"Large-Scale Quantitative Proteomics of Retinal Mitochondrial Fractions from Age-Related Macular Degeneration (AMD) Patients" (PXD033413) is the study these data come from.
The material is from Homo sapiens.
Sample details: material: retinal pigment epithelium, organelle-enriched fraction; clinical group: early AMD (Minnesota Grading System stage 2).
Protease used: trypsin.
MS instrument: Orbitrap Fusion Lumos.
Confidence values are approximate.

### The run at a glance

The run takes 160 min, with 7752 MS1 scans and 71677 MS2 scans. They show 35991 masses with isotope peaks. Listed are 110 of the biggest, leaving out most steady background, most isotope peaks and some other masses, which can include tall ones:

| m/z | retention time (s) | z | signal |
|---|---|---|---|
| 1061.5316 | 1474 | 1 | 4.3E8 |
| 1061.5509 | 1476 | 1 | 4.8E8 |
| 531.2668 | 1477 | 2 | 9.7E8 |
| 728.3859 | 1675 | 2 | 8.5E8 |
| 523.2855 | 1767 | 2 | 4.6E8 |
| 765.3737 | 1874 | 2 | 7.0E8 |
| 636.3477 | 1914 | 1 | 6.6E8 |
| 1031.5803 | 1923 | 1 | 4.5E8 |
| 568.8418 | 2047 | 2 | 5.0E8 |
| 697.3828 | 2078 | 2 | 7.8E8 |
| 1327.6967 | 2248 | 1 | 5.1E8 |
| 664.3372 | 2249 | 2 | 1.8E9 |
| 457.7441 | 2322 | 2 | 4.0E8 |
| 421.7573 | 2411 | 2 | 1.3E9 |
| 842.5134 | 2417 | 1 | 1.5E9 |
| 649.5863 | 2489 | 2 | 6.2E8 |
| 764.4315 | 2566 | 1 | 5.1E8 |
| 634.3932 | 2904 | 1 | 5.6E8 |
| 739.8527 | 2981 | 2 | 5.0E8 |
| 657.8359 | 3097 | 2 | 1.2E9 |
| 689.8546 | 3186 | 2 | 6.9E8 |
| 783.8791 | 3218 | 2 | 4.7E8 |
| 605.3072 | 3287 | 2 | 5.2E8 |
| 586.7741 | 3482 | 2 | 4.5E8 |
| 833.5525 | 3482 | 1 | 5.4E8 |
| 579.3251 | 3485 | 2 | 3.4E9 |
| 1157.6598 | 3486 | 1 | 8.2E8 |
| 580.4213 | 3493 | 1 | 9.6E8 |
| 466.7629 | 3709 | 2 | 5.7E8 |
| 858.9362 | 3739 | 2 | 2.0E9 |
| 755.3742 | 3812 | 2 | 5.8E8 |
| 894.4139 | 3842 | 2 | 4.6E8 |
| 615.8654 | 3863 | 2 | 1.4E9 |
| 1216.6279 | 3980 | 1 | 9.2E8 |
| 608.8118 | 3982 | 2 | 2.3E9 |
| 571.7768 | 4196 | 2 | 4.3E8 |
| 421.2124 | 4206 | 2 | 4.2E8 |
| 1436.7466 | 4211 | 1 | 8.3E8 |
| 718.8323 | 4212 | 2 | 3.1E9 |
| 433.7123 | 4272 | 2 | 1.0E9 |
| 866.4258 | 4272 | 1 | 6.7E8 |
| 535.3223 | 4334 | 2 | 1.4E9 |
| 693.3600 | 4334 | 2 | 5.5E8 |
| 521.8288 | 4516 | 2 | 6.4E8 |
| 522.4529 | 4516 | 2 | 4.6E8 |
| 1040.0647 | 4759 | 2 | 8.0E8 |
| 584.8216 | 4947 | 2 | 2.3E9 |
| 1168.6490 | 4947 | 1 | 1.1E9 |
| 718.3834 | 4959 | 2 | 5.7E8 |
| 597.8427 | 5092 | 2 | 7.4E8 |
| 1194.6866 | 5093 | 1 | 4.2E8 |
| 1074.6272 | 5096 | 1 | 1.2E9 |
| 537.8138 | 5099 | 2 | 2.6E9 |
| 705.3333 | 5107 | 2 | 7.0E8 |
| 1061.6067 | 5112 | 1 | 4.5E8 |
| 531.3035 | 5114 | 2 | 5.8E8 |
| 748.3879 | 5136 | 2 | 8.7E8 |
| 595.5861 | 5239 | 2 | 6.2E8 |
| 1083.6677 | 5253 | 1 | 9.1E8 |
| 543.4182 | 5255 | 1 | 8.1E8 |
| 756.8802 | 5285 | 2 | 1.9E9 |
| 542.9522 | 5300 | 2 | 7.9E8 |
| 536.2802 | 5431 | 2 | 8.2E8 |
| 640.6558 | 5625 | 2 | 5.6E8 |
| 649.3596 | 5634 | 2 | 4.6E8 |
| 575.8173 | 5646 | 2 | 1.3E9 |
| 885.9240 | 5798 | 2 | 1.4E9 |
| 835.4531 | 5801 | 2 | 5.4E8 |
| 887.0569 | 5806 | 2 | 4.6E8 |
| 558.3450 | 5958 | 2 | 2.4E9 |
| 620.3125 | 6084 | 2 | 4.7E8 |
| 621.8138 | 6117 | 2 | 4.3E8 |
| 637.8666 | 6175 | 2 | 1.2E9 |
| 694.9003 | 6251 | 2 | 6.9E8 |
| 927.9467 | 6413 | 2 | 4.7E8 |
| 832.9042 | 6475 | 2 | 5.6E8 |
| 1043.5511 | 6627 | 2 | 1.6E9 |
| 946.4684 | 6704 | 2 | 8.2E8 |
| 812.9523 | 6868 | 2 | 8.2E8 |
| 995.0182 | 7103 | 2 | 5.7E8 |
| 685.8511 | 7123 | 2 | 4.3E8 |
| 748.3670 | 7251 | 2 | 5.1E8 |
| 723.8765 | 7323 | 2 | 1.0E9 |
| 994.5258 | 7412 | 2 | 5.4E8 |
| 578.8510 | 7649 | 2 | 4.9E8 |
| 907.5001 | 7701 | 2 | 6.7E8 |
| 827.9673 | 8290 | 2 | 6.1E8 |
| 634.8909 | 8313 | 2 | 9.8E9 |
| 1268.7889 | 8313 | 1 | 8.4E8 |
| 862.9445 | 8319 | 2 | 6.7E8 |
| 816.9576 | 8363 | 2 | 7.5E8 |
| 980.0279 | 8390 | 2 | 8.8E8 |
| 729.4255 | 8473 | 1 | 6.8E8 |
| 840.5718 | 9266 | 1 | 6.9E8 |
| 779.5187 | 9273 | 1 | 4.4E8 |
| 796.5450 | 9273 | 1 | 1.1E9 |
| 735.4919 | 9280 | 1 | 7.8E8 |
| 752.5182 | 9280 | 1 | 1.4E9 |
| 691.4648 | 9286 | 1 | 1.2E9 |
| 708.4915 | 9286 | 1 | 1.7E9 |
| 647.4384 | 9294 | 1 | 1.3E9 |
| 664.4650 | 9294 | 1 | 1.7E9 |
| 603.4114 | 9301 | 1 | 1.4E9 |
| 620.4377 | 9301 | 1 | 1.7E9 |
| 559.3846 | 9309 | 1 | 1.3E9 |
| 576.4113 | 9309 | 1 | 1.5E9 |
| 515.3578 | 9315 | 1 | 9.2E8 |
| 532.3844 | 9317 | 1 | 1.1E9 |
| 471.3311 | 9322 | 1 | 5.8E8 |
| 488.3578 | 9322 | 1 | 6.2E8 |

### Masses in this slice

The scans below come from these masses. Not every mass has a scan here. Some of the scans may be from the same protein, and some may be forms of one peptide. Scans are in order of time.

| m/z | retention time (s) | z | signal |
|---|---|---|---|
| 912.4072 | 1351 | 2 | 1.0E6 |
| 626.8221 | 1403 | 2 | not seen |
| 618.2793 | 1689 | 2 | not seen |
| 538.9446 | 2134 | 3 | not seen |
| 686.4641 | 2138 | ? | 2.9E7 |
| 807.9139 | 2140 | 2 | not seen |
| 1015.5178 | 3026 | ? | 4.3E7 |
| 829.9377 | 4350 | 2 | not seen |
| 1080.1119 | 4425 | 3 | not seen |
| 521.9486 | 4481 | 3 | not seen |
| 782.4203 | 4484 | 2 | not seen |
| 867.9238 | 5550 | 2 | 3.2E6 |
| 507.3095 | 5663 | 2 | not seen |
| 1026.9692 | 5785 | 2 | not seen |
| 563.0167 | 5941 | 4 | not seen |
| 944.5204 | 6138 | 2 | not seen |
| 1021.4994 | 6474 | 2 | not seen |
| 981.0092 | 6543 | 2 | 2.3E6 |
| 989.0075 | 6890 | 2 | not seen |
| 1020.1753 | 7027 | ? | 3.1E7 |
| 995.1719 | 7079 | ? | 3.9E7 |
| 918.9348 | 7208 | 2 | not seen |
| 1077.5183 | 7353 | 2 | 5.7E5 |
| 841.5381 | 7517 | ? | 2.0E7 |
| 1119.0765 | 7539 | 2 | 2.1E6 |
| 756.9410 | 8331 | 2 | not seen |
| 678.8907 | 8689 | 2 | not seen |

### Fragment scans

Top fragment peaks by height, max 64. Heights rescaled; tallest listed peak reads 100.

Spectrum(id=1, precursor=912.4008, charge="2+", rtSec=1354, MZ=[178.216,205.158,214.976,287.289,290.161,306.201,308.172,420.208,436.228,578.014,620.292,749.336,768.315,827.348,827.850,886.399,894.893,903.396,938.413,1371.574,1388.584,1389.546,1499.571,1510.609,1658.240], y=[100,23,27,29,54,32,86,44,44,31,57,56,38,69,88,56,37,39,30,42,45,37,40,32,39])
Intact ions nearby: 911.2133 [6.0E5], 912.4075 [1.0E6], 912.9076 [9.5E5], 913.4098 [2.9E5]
Fragment assignments: 827.850 y14 2+ 13C; 308.172 b3; 827.348 y14 2+; 620.292 y6; 886.399 y8; 749.336 y7; 290.161 b3-H2O; 1388.584 y12; 420.208 y4; 436.228 b4; 1371.574 y12-NH3; 903.396 precursor-H2O 2+; 938.413 b8
Leading candidate: GLHQQDC(cam)VHEAEEGSK
How sure: good
Protein: TBC1 domain family member 14 (TBC1D14, Q9P2M4)

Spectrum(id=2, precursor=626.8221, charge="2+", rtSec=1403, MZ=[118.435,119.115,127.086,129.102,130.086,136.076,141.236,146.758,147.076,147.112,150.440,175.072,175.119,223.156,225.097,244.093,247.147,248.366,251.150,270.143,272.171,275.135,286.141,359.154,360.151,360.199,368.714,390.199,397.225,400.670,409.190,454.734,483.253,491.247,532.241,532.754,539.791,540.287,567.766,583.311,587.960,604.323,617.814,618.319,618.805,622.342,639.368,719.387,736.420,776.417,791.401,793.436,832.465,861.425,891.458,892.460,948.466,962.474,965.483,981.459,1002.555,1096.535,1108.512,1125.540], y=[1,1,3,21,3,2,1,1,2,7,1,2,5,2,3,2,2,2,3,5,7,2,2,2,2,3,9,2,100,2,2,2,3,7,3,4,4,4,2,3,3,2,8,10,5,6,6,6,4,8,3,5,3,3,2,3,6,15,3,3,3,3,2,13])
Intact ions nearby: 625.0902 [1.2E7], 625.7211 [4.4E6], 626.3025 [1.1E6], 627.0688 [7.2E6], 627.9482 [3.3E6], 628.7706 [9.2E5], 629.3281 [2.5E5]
Fragment assignments: 397.225 y8 2+; 618.319 precursor-NH3 2+; 368.714 y7 2+; 617.814 precursor-H2O 2+; 776.417 y8-NH3; 272.171 y2; 491.247 b11 2+; 719.387 y7-NH3; 622.342 y6-NH3; 639.368 y6; 948.466 y10-NH3; 270.143 b3-H2O; 793.436 y8; 175.119 y1; 539.791 y11 2+; 736.420 y7; 981.459 b11; 360.199 y7-NH3 2+; 965.483 y10; 583.311 y12 2+; 483.253 y10 2+; 891.458 y9-NH3; 147.076 a2; 286.141 LGD internal; 175.072 b2; 454.734 y9 2+
Leading candidate: SSLGDGPPGGRPR
How sure: firm
Protein: Myosin-14 (MYH14, Q7Z406)

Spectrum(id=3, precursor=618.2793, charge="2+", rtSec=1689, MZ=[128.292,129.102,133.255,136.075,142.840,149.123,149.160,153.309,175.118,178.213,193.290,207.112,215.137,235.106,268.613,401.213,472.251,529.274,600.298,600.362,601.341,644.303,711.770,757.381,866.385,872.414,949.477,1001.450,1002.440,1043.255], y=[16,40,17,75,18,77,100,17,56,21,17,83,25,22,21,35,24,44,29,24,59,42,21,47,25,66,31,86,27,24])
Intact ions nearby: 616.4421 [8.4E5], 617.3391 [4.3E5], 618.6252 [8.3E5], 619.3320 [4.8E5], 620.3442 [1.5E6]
Fragment assignments: 1001.450 y8; 207.112 a2; 136.075 Imm-Y; 872.414 y7; 175.118 y1; 757.381 y6; 529.274 y4; 644.303 y5; 401.213 y3; 235.106 b2
Leading candidate: YAEDLDQPER
How sure: firm
Protein: SAM and SH3 domain-containing protein 1 (SASH1, O94885)

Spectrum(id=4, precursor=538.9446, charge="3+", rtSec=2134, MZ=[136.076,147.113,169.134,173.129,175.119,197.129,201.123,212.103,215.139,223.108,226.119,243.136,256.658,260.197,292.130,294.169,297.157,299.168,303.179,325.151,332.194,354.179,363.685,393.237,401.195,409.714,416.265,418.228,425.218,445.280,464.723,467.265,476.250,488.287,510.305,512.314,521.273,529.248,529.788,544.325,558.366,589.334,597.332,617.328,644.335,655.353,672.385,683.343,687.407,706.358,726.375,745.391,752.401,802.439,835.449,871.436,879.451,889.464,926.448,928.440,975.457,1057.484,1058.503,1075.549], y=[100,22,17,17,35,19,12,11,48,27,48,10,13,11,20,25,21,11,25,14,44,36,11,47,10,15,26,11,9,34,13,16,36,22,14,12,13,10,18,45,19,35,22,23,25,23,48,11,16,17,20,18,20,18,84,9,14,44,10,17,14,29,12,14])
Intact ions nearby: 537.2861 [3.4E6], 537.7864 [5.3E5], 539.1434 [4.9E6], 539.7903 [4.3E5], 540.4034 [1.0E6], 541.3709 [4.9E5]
Fragment assignments: 393.237 b3; 889.464 y8; 332.194 y3; 445.280 y4; 1057.484 b9; 294.169 b2; 147.113 y1; 597.332 b5; 726.375 b6; 558.366 y5; 802.439 y7; 928.440 b8; 687.407 y6; 1075.549 y10; 464.723 b8 2+; 1058.503 y10-NH3; 299.168 b5 2+; 363.685 b6 2+; 529.248 b9 2+
Leading candidate: RHVFGESDELIGQK
How sure: firm
Protein: Triosephosphate isomerase (TPI1, P60174)

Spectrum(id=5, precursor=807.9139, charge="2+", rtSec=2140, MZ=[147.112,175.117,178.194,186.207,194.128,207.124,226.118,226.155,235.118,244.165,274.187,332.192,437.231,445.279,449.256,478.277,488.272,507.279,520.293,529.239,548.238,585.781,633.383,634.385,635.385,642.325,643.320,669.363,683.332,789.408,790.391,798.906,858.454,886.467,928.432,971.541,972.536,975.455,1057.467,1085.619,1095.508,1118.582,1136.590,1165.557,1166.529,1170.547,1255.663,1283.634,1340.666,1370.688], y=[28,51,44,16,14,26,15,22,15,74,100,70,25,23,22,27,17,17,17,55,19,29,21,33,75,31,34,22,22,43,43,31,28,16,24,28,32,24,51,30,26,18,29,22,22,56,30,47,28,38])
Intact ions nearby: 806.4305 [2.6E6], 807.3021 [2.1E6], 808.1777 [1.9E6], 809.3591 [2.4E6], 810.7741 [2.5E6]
Same neutral mass as scan 4, in a different charge state and at about the same time. Recurring here: that scan's b8, b9, b9 2+, y1, y3 and y4.
Fragment assignments: 332.192 y3; 1170.547 b10; 529.239 b9 2+; 1057.467 b9; 1283.634 b11; 642.325 b11 2+; 798.906 precursor-H2O 2+; 585.781 b10 2+; 147.112 y1; 1340.666 b12; 928.432 b8; 445.279 y4
Leading candidate: RHVFGESDELIGQK
How sure: good
Protein: Triosephosphate isomerase (TPI1, P60174)

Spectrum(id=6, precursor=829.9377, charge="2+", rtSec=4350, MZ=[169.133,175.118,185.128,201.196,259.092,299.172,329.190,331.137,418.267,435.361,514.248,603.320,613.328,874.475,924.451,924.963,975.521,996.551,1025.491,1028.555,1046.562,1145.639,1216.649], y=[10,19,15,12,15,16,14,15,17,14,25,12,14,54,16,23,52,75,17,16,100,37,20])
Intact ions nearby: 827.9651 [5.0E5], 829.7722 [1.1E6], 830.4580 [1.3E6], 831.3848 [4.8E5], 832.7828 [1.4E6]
Fragment assignments: 1046.562 y10; 874.475 y8; 975.521 y9; 1145.639 y11; 514.248 b5; 1216.649 y12; 175.118 y1; 1028.555 y10-H2O; 259.092 EE internal; 185.128 b2; 613.328 b6; 603.320 y5
Leading candidate: ALEEAVATGTLNLSNR
How sure: firm
Protein: Leucine-rich repeat and calponin homology domain-containing protein 4 (LRCH4, O75427)

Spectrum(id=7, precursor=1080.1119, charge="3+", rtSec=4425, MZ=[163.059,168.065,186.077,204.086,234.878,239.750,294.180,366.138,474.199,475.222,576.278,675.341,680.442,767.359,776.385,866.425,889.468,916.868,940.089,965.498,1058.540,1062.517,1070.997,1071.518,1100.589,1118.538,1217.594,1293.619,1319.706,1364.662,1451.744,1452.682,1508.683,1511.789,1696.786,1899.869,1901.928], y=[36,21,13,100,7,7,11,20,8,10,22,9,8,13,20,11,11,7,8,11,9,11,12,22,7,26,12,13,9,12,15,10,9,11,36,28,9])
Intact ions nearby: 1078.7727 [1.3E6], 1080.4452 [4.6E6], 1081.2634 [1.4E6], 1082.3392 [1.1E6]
Fragment assignments: 204.086 HexNAc; 1696.786 Y0; 1899.869 Y1; 1118.538 y10; 576.278 y5; 168.065 HexNAc-2H2O; 366.138 HexHexNAc; 776.385 y7; 186.077 HexNAc-H2O; 1364.662 y12; 1217.594 y11; 889.468 y8; 475.222 y4; 675.341 y6
Leading candidate: N(HexNAc2Hex7)MSFVNDLTVTQDGR isolated at M+1
How sure: good
Protein: Adipocyte plasma membrane-associated protein (APMAP, Q9HDC9)

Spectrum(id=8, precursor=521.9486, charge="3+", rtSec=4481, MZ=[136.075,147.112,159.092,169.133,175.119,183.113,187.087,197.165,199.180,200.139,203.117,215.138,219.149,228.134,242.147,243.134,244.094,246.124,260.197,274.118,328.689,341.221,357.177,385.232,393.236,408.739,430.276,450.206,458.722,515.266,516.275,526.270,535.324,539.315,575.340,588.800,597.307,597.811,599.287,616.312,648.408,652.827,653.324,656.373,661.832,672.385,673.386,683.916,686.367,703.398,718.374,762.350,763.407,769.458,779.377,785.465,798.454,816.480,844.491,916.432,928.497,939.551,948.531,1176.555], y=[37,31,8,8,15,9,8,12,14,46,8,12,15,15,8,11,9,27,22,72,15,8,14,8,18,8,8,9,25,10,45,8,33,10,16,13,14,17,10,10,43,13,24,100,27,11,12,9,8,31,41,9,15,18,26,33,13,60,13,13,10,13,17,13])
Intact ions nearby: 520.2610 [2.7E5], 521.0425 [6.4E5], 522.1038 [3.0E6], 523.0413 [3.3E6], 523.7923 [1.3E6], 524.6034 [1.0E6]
Fragment assignments: 516.275 precursor-NH3 3+; 648.408 y5; 718.374 y11 2+; 136.075 Imm-Y; 785.465 y6; 535.324 y4; 147.112 y1; 661.832 y10 2+; 779.377 b6; 458.722 b7 2+; 653.324 y10-NH3 2+; 260.197 y2; 393.236 y6 2+; 948.531 y7; 597.811 y9 2+ 13C; 597.307 y9 2+; 357.177 LEN internal; 916.432 b7; 588.800 b9 2+; 652.827 b10 2+; 215.138 LE-CO internal; 243.134 LE internal; 515.266 b8 2+; 599.287 b5-NH3; 616.312 b5; 244.094 EN internal; 450.206 b7-NH3 2+; 762.350 b6-NH3
Leading candidate: KLENMYHLFQLK
How sure: firm
Protein: Spectrin beta chain, erythrocytic (SPTB, P11277)

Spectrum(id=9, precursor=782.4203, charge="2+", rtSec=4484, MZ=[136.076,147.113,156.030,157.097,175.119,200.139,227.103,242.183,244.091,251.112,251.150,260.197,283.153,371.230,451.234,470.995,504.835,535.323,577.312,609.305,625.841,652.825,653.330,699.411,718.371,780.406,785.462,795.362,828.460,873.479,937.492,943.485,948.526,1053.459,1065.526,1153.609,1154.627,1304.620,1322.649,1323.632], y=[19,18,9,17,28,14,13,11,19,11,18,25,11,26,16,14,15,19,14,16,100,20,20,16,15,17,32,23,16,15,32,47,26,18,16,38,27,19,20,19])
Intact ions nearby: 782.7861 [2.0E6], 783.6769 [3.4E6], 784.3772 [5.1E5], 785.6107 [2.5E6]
Same neutral mass as scan 8, at another charge and at about the same time. Recurring here: scan 8's b10 2+, y1, y2, y4, y6, y7 and y11 2+.
Fragment assignments: 785.462 y6; 371.230 b3; 948.526 y7; 260.197 y2; 653.330 b10 2+ 13C; 652.825 b10 2+; 1322.649 y10; 535.323 y4; 136.076 Imm-Y; 147.113 y1; 718.371 y11 2+; 242.183 b2
Leading candidate: KLENMYHLFQLK
How sure: firm
Protein: Spectrin beta chain, erythrocytic (SPTB, P11277)

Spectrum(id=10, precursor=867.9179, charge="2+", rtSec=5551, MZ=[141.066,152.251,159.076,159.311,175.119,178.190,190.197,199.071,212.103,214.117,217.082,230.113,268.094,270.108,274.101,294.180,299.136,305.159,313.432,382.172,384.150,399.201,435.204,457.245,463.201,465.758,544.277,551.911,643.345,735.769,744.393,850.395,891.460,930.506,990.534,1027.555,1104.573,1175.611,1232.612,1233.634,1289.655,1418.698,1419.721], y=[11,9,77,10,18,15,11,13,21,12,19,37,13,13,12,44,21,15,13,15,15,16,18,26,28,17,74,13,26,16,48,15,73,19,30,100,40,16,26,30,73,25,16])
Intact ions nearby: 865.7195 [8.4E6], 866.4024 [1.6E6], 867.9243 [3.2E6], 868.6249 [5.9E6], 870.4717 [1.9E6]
Fragment assignments: 159.076 b2; 544.277 y4; 1289.655 y12; 891.460 y7; 744.393 y6; 294.180 y2; 1104.573 y9; 230.113 b3; 990.534 y8; 643.345 y5; 457.245 y3; 1418.698 y13; 299.136 b4-H2O; 212.103 b3-H2O; 217.082 SE internal; 1175.611 y10; 199.071 SE-H2O internal; 274.101 SEG internal; 214.117 NV internal; 141.066 b2-H2O
Leading candidate: SAASEGGANVFTVSYFK
How sure: firm
Protein: Aspartate--tRNA ligase, cytoplasmic (DARS1, P14868)

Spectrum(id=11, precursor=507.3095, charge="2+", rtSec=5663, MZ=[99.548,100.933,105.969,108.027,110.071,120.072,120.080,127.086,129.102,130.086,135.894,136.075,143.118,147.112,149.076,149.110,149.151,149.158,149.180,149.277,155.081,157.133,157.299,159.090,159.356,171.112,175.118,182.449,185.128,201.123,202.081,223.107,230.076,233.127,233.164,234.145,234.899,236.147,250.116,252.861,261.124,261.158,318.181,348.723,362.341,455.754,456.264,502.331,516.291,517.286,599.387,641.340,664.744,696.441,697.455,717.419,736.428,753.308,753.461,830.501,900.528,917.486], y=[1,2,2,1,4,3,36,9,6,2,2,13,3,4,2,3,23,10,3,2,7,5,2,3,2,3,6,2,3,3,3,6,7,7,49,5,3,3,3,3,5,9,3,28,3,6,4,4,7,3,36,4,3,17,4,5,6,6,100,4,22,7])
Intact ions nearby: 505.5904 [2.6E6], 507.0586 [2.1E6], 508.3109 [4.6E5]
Fragment assignments: 753.461 y7; 233.164 a2; 599.387 y5; 120.080 Imm-F; 348.723 y6 2+; 900.528 y8; 696.441 y6; 261.158 b2; 127.086 GP-CO internal; 155.081 GP internal; 175.118 y1; 736.428 y7-NH3; 502.331 y4; 318.181 b3
Leading candidate: LFGPPLLTR
How sure: firm
Protein: Stromal interaction molecule 1 (STIM1, Q13586)

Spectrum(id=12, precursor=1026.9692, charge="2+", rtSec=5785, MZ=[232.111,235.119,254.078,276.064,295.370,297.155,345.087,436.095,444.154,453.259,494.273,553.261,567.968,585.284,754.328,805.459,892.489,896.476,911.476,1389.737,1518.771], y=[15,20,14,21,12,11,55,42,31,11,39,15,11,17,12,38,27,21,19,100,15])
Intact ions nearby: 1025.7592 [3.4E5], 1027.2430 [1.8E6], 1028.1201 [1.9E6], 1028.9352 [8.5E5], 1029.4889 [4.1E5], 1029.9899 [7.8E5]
Fragment assignments: 1389.737 y13; 436.095 b3; 494.273 y4; 805.459 y7; 892.489 y8; 276.064 b2; 235.119 PH internal; 585.284 PGTELS internal; 1518.771 y14
Leading candidate: DC(cam)C(cam)VEPGTELSPTLPHQL
How sure: good
Protein: Calcium/calmodulin-dependent protein kinase type 1 (CAMK1, Q14012)

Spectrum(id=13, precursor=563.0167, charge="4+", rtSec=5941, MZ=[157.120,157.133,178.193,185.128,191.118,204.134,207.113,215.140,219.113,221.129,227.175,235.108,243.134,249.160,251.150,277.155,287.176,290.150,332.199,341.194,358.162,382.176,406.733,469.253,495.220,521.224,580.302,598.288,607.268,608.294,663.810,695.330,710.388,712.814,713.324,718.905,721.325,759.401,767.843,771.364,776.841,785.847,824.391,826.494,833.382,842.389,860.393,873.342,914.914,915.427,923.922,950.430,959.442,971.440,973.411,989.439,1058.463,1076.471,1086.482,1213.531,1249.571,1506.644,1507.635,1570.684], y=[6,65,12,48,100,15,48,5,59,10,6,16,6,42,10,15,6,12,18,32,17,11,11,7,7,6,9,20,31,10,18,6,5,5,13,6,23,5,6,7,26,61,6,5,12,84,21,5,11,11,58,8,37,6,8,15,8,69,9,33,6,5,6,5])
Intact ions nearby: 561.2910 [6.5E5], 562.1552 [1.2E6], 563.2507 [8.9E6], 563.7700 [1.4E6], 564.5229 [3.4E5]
Fragment assignments: 191.118 AF-CO internal; 842.389 y14 2+; 1076.471 y9; 157.133 a2; 785.847 y13 2+; 219.113 AF internal; 923.922 y15 2+; 207.113 AY-CO internal; 185.128 b2; 249.160 YL-CO internal; 959.442 y16 2+; 1213.531 y10; 341.194 y3; 607.268 y10 2+; 776.841 y13-H2O 2+; 721.325 y12 2+; 860.393 y7; 663.810 y11 2+; 332.199 b3; 358.162 LED internal; 235.108 AY internal; 204.134 y2; 277.155 YL internal; 989.439 y8; 713.324 y6; 833.382 y14-H2O 2+; 290.150 AFA internal; 914.914 y15-H2O 2+; 382.176 FAY internal; 251.150 LH internal; 1058.463 y9-H2O; 950.430 y16-H2O 2+; 495.220 y8 2+; 469.253 y4; 243.134 LE internal; 521.224 YLED internal; 712.814 y12-NH3 2+; 1570.684 y13; 215.140 LE-CO internal
Leading candidate: LAFAYLEDLHSEFDEQHGK
How sure: firm
Protein: Vesicle-trafficking protein SEC22b (SEC22B, O75396)

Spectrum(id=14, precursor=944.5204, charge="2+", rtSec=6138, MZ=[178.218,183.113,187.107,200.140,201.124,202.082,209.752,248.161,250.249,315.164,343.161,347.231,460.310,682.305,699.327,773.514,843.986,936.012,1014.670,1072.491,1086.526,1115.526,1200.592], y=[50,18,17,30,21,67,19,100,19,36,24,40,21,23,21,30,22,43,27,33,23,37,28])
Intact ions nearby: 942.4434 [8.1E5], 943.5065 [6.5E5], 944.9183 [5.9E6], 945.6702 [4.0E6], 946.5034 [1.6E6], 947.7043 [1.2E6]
Fragment assignments: 248.161 y2; 202.082 b2; 936.012 precursor-NH3 2+; 347.231 y3; 1115.526 b10; 315.164 b3; 773.514 y7; 1014.670 y9; 343.161 LND internal; 843.986 y15 2+; 460.310 y4; 201.124 LS internal; 183.113 LS-H2O internal
Leading candidate: SNLNDSDKLQLLSLVTK
How sure: good
Protein: Gasdermin-E (GSDME, O60443)

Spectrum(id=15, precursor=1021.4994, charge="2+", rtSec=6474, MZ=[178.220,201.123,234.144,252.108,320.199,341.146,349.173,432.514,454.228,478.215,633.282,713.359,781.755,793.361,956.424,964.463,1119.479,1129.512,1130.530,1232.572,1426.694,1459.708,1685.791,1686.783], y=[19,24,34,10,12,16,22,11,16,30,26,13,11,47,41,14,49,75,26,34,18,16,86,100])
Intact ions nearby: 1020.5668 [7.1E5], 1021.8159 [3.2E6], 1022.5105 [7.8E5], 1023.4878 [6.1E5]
Fragment assignments: 1686.783 y14 13C; 1685.791 y14; 1119.479 y9; 793.361 y7; 956.424 y8; 234.144 y2; 1232.572 y10; 478.215 y4; 201.123 a2; 349.173 y3; 1459.708 y12; 341.146 PEN internal; 454.228 PENL internal
Leading candidate: DLKPENLLYYSLDEDSK
How sure: firm
Protein: Calcium/calmodulin-dependent protein kinase type 1 (CAMK1, Q14012)

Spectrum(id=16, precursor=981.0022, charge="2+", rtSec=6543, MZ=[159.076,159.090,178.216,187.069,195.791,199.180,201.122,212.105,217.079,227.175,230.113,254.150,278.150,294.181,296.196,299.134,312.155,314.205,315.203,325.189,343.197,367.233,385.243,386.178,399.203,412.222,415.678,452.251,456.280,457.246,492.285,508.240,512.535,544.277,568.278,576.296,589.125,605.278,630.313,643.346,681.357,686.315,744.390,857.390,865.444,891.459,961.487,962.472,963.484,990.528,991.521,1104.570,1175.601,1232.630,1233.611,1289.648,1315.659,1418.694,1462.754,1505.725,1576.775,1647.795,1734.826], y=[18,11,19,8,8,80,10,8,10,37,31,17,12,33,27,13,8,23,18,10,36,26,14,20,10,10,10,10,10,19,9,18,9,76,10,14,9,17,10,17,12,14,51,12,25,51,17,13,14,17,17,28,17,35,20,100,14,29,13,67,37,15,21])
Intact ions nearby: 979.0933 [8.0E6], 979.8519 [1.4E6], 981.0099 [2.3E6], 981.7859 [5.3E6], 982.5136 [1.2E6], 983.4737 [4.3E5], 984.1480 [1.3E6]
Relative to scan 10, this peptide measures about 226.17 Da heavier. The peaks in common include that scan's y5, y6, y7, y8, y9, y10, y12 and y13. Moved by the same mass: scan 10's b2 to 385.243 (b4 here), b3 to 456.280 (b5 here).
Fragment assignments: 1289.648 y12; 199.180 a2; 544.277 y4; 1505.725 y14; 891.459 y7; 744.390 y6; 227.175 b2; 1576.775 y15; 343.197 ISAA internal; 1232.630 y11; 294.181 y2; 230.113 SAA internal; 1418.694 y13; 1104.570 y9; 296.196 b3-H2O; 367.233 b4-H2O; 314.205 b3; 1734.826 y17; 457.246 y3; 159.076 SA internal; 643.346 y5; 990.528 y8; 1175.601 y10; 1647.795 y16; 385.243 b4; 456.280 b5; 201.122 IS internal; 187.069 EG internal; 212.105 SAA-H2O internal
Leading candidate: IISAASEGGANVFTVSYFK
How sure: firm
Protein: Aspartate--tRNA ligase, cytoplasmic (DARS1, P14868)

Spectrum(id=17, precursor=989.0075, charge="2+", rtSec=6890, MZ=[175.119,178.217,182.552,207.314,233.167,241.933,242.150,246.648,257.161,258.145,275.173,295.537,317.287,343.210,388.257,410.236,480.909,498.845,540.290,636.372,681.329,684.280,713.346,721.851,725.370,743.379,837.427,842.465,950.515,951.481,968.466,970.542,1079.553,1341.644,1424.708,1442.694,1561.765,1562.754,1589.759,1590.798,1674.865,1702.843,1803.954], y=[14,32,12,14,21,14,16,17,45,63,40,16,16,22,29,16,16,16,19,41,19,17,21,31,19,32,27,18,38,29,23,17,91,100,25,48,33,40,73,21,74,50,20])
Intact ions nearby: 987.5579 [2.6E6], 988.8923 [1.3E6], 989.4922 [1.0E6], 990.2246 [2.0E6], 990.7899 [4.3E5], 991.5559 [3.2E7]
Fragment assignments: 1341.644 b11; 1079.553 b9; 1674.865 a14; 1589.759 b13; 258.145 y2-NH3; 1702.843 b14; 1442.694 b12; 257.161 y2-H2O; 636.372 y5; 275.173 y2; 950.515 b8; 1561.765 a13; 721.851 b12 2+; 388.257 y3; 837.427 b7; 1424.708 b12-H2O; 343.210 b3; 713.346 b12-NH3 2+; 540.290 b9 2+; 242.150 IQ internal
Leading candidate: VSRPYSFIEFDTFIQK
How sure: firm
Protein: Vesicle-trafficking protein SEC22b (SEC22B, O75396)

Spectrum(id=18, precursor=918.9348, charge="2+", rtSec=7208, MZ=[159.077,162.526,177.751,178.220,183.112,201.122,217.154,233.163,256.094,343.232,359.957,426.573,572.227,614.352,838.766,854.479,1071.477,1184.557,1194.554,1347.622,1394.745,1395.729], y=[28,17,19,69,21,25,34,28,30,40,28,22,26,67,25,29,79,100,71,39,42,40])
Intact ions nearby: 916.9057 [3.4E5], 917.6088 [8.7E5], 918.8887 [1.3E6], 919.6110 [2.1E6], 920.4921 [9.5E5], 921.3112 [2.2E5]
Fragment assignments: 1184.557 b11; 1071.477 b10; 1347.622 b12; 217.154 y2; 159.077 b2
Leading candidate: SASDPIHTFDLYGSEVV
How sure: good
Protein: WD repeat-containing protein 81 (WDR81, Q562E7)

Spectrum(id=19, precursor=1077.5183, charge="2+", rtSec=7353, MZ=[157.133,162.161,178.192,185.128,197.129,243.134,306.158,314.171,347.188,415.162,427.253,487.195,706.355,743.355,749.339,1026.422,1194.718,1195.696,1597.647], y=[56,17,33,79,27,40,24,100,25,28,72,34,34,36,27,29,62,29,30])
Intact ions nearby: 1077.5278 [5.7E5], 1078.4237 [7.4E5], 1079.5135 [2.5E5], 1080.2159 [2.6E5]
Fragment assignments: 314.171 b3; 185.128 b2; 427.253 b4; 157.133 a2; 243.134 y2-H2O; 743.355 y7
Leading candidate: AIELLQEFSDQHPENAAEI
How sure: tentative
Protein: Signal recognition particle subunit SRP72 (SRP72, O76094), if the peptide is right

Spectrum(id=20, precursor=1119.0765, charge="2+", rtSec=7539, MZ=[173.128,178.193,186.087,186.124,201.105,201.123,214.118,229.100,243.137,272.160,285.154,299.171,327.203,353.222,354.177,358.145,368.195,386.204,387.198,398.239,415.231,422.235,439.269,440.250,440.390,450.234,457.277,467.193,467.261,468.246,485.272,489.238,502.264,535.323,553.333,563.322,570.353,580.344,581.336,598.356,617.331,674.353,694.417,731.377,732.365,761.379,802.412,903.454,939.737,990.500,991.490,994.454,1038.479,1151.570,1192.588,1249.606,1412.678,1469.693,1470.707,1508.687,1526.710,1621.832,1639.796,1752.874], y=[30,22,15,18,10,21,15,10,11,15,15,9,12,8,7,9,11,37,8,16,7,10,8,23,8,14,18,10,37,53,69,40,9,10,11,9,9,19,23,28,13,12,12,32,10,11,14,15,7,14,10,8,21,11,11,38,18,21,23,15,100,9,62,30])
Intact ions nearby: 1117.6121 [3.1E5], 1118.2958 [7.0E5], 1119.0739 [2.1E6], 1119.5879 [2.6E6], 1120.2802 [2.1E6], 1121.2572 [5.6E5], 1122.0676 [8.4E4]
Fragment assignments: 1526.710 y16; 485.272 b5; 1639.796 y17; 468.246 b5-NH3; 489.238 y4; 1249.606 y13; 467.261 b5-H2O; 386.204 b4; 731.377 y7; 173.128 a2; 1752.874 y18; 598.356 b6; 581.336 b6-NH3; 1470.707 y15 13C; 201.123 b2; 1469.693 y15; 580.344 b6-H2O; 457.277 a5; 186.124 GK internal; 1412.678 y14; 398.239 LANV internal; 186.087 AN internal; 272.160 b3; 214.118 NV internal; 1508.687 y16-H2O; 285.154 ANV internal; 903.454 y9; 802.412 y8; 990.500 y10; 617.331 y5; 674.353 y6; 327.203 NVI internal; 694.417 b7-NH3; 243.137 y2-H2O; 1192.588 y12; 368.195 b4-H2O; 229.100 PM internal; 201.105 PM-CO internal; 299.171 LAN internal; 358.145 PME internal
Leading candidate: SLANVILGGYGTTSTAGGKPMEI
How sure: firm
Protein: NAD(P) transhydrogenase, mitochondrial (NNT, Q13423)

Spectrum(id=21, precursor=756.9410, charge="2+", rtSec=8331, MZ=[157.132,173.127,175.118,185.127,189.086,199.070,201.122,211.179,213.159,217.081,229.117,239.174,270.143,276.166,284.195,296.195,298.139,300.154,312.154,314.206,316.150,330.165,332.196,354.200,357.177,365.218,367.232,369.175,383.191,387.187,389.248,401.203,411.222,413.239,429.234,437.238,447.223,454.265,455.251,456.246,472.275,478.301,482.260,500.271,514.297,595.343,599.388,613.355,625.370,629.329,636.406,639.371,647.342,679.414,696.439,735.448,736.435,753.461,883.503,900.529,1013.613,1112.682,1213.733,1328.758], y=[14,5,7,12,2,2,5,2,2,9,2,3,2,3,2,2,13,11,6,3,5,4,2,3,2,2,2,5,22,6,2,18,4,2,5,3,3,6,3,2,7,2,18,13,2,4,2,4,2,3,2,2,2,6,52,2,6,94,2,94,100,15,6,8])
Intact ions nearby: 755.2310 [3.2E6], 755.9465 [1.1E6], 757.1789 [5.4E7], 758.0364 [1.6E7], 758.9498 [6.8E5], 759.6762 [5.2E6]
Against scan 11, the neutral mass is about 499.26 Da heavier. Recurring here: scan 11's y1, y5, y6, y7 and y8.
Fragment assignments: 1013.613 y9; 753.461 y7; 900.529 y8; 696.439 y6; 383.191 b4-H2O; 482.260 b5-H2O; 401.203 b4; 1112.682 y10; 157.132 a2; 500.271 b5; 298.139 DTV-H2O internal; 185.127 b2; 300.154 b3; 217.081 DT internal; 1328.758 y12; 175.118 y1; 472.275 a5; 312.154 LDT-H2O internal; 1213.733 y11; 736.435 y7-NH3; 679.414 y6-NH3; 316.150 DTV internal; 429.234 LDTV internal; 201.122 TV internal; 173.127 TV-CO internal; 595.343 b6-H2O; 613.355 b6; 330.165 LDT internal; 314.206 TVL internal; 276.166 y2; 213.159 VL internal; 599.388 y5; 199.070 DT-H2O internal; 229.117 LD internal; 296.195 TVL-H2O internal; 189.086 DT-CO internal; 365.218 GPPL internal; 883.503 y8-NH3; 389.248 y3; 735.448 y7-H2O
Leading candidate: ALDTVLFGPPLLTR
How sure: firm
Protein: Stromal interaction molecule 1 (STIM1, Q13586)

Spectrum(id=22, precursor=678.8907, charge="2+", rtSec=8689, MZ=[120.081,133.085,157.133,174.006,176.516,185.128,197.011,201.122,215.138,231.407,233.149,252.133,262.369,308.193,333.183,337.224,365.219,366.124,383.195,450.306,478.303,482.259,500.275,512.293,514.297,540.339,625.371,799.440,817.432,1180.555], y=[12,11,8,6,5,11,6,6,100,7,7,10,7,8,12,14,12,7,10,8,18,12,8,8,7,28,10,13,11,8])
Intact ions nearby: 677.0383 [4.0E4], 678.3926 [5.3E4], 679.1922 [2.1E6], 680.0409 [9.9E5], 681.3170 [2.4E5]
Against scan 21, this peptide measures about 156.10 Da lighter. The peaks in common include that scan's b2 and b5. Shifted by that mass: scan 21's y3 to 233.149 (y2 here), y6 to 540.339 (y5 here).
Fragment assignments: 215.138 y2-H2O; 540.339 y5; 799.440 b8-H2O; 120.081 Imm-F; 482.259 b5-H2O; 365.219 GPPL internal; 185.128 b2; 252.133 GPP internal; 383.195 b4-H2O; 500.275 b5; 157.133 a2; 233.149 y2; 201.122 TV internal
Leading candidate: ALDTVLFGPPLLT
How sure: good
Protein: Stromal interaction molecule 1 (STIM1, Q13586)

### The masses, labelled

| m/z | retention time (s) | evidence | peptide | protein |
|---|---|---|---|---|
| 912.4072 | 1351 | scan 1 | GLHQQDC(cam)VHEAEEGSK | TBC1D14 |
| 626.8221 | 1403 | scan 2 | SSLGDGPPGGRPR | MYH14 |
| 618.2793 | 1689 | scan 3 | YAEDLDQPER | SASH1 |
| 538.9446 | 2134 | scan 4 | RHVFGESDELIGQK | TPI1 |
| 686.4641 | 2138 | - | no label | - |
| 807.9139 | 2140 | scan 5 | RHVFGESDELIGQK | TPI1 |
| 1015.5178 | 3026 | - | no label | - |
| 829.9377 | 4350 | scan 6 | ALEEAVATGTLNLSNR | LRCH4 |
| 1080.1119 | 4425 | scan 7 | N(HexNAc2Hex7)MSFVNDLTVTQDGR isolated at M+1 | APMAP |
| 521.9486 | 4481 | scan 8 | KLENMYHLFQLK | SPTB |
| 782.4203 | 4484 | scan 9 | KLENMYHLFQLK | SPTB |
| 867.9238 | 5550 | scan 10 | SAASEGGANVFTVSYFK | DARS1 |
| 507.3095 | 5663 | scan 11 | LFGPPLLTR | STIM1 |
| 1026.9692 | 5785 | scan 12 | DC(cam)C(cam)VEPGTELSPTLPHQL | CAMK1 |
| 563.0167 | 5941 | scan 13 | LAFAYLEDLHSEFDEQHGK | SEC22B |
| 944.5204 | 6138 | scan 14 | SNLNDSDKLQLLSLVTK | GSDME |
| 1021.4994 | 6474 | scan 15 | DLKPENLLYYSLDEDSK | CAMK1 |
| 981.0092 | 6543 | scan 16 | IISAASEGGANVFTVSYFK | DARS1 |
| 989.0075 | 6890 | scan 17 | VSRPYSFIEFDTFIQK | SEC22B |
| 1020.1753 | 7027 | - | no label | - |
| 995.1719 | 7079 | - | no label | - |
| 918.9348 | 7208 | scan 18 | SASDPIHTFDLYGSEVV | WDR81 |
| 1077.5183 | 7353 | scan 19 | AIELLQEFSDQHPENAAEI (uncertain) | SRP72, if the peptide is right |
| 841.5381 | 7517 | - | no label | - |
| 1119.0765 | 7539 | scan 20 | SLANVILGGYGTTSTAGGKPMEI | NNT |
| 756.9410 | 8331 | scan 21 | ALDTVLFGPPLLTR | STIM1 |
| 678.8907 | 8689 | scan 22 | ALDTVLFGPPLLT | STIM1 |

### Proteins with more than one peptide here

- Scans 10 and 16: 2 peptides of Aspartate--tRNA ligase, cytoplasmic (DARS1, P14868). These scans cover residues 223-241 of its 501 residues.
- Scans 11, 21 and 22: 3 peptides of Stromal interaction molecule 1 (STIM1, Q13586). These scans cover residues 194-207 of its 685 residues.
- Scans 12 and 15: 2 peptides of Calcium/calmodulin-dependent protein kinase type 1 (CAMK1, Q14012). These scans cover residues 141-157 and 353-370 of its 370 residues.
- Scans 13 and 17: 2 peptides of Vesicle-trafficking protein SEC22b (SEC22B, O75396). These scans cover residues 83-101 and 106-121 of its 215 residues.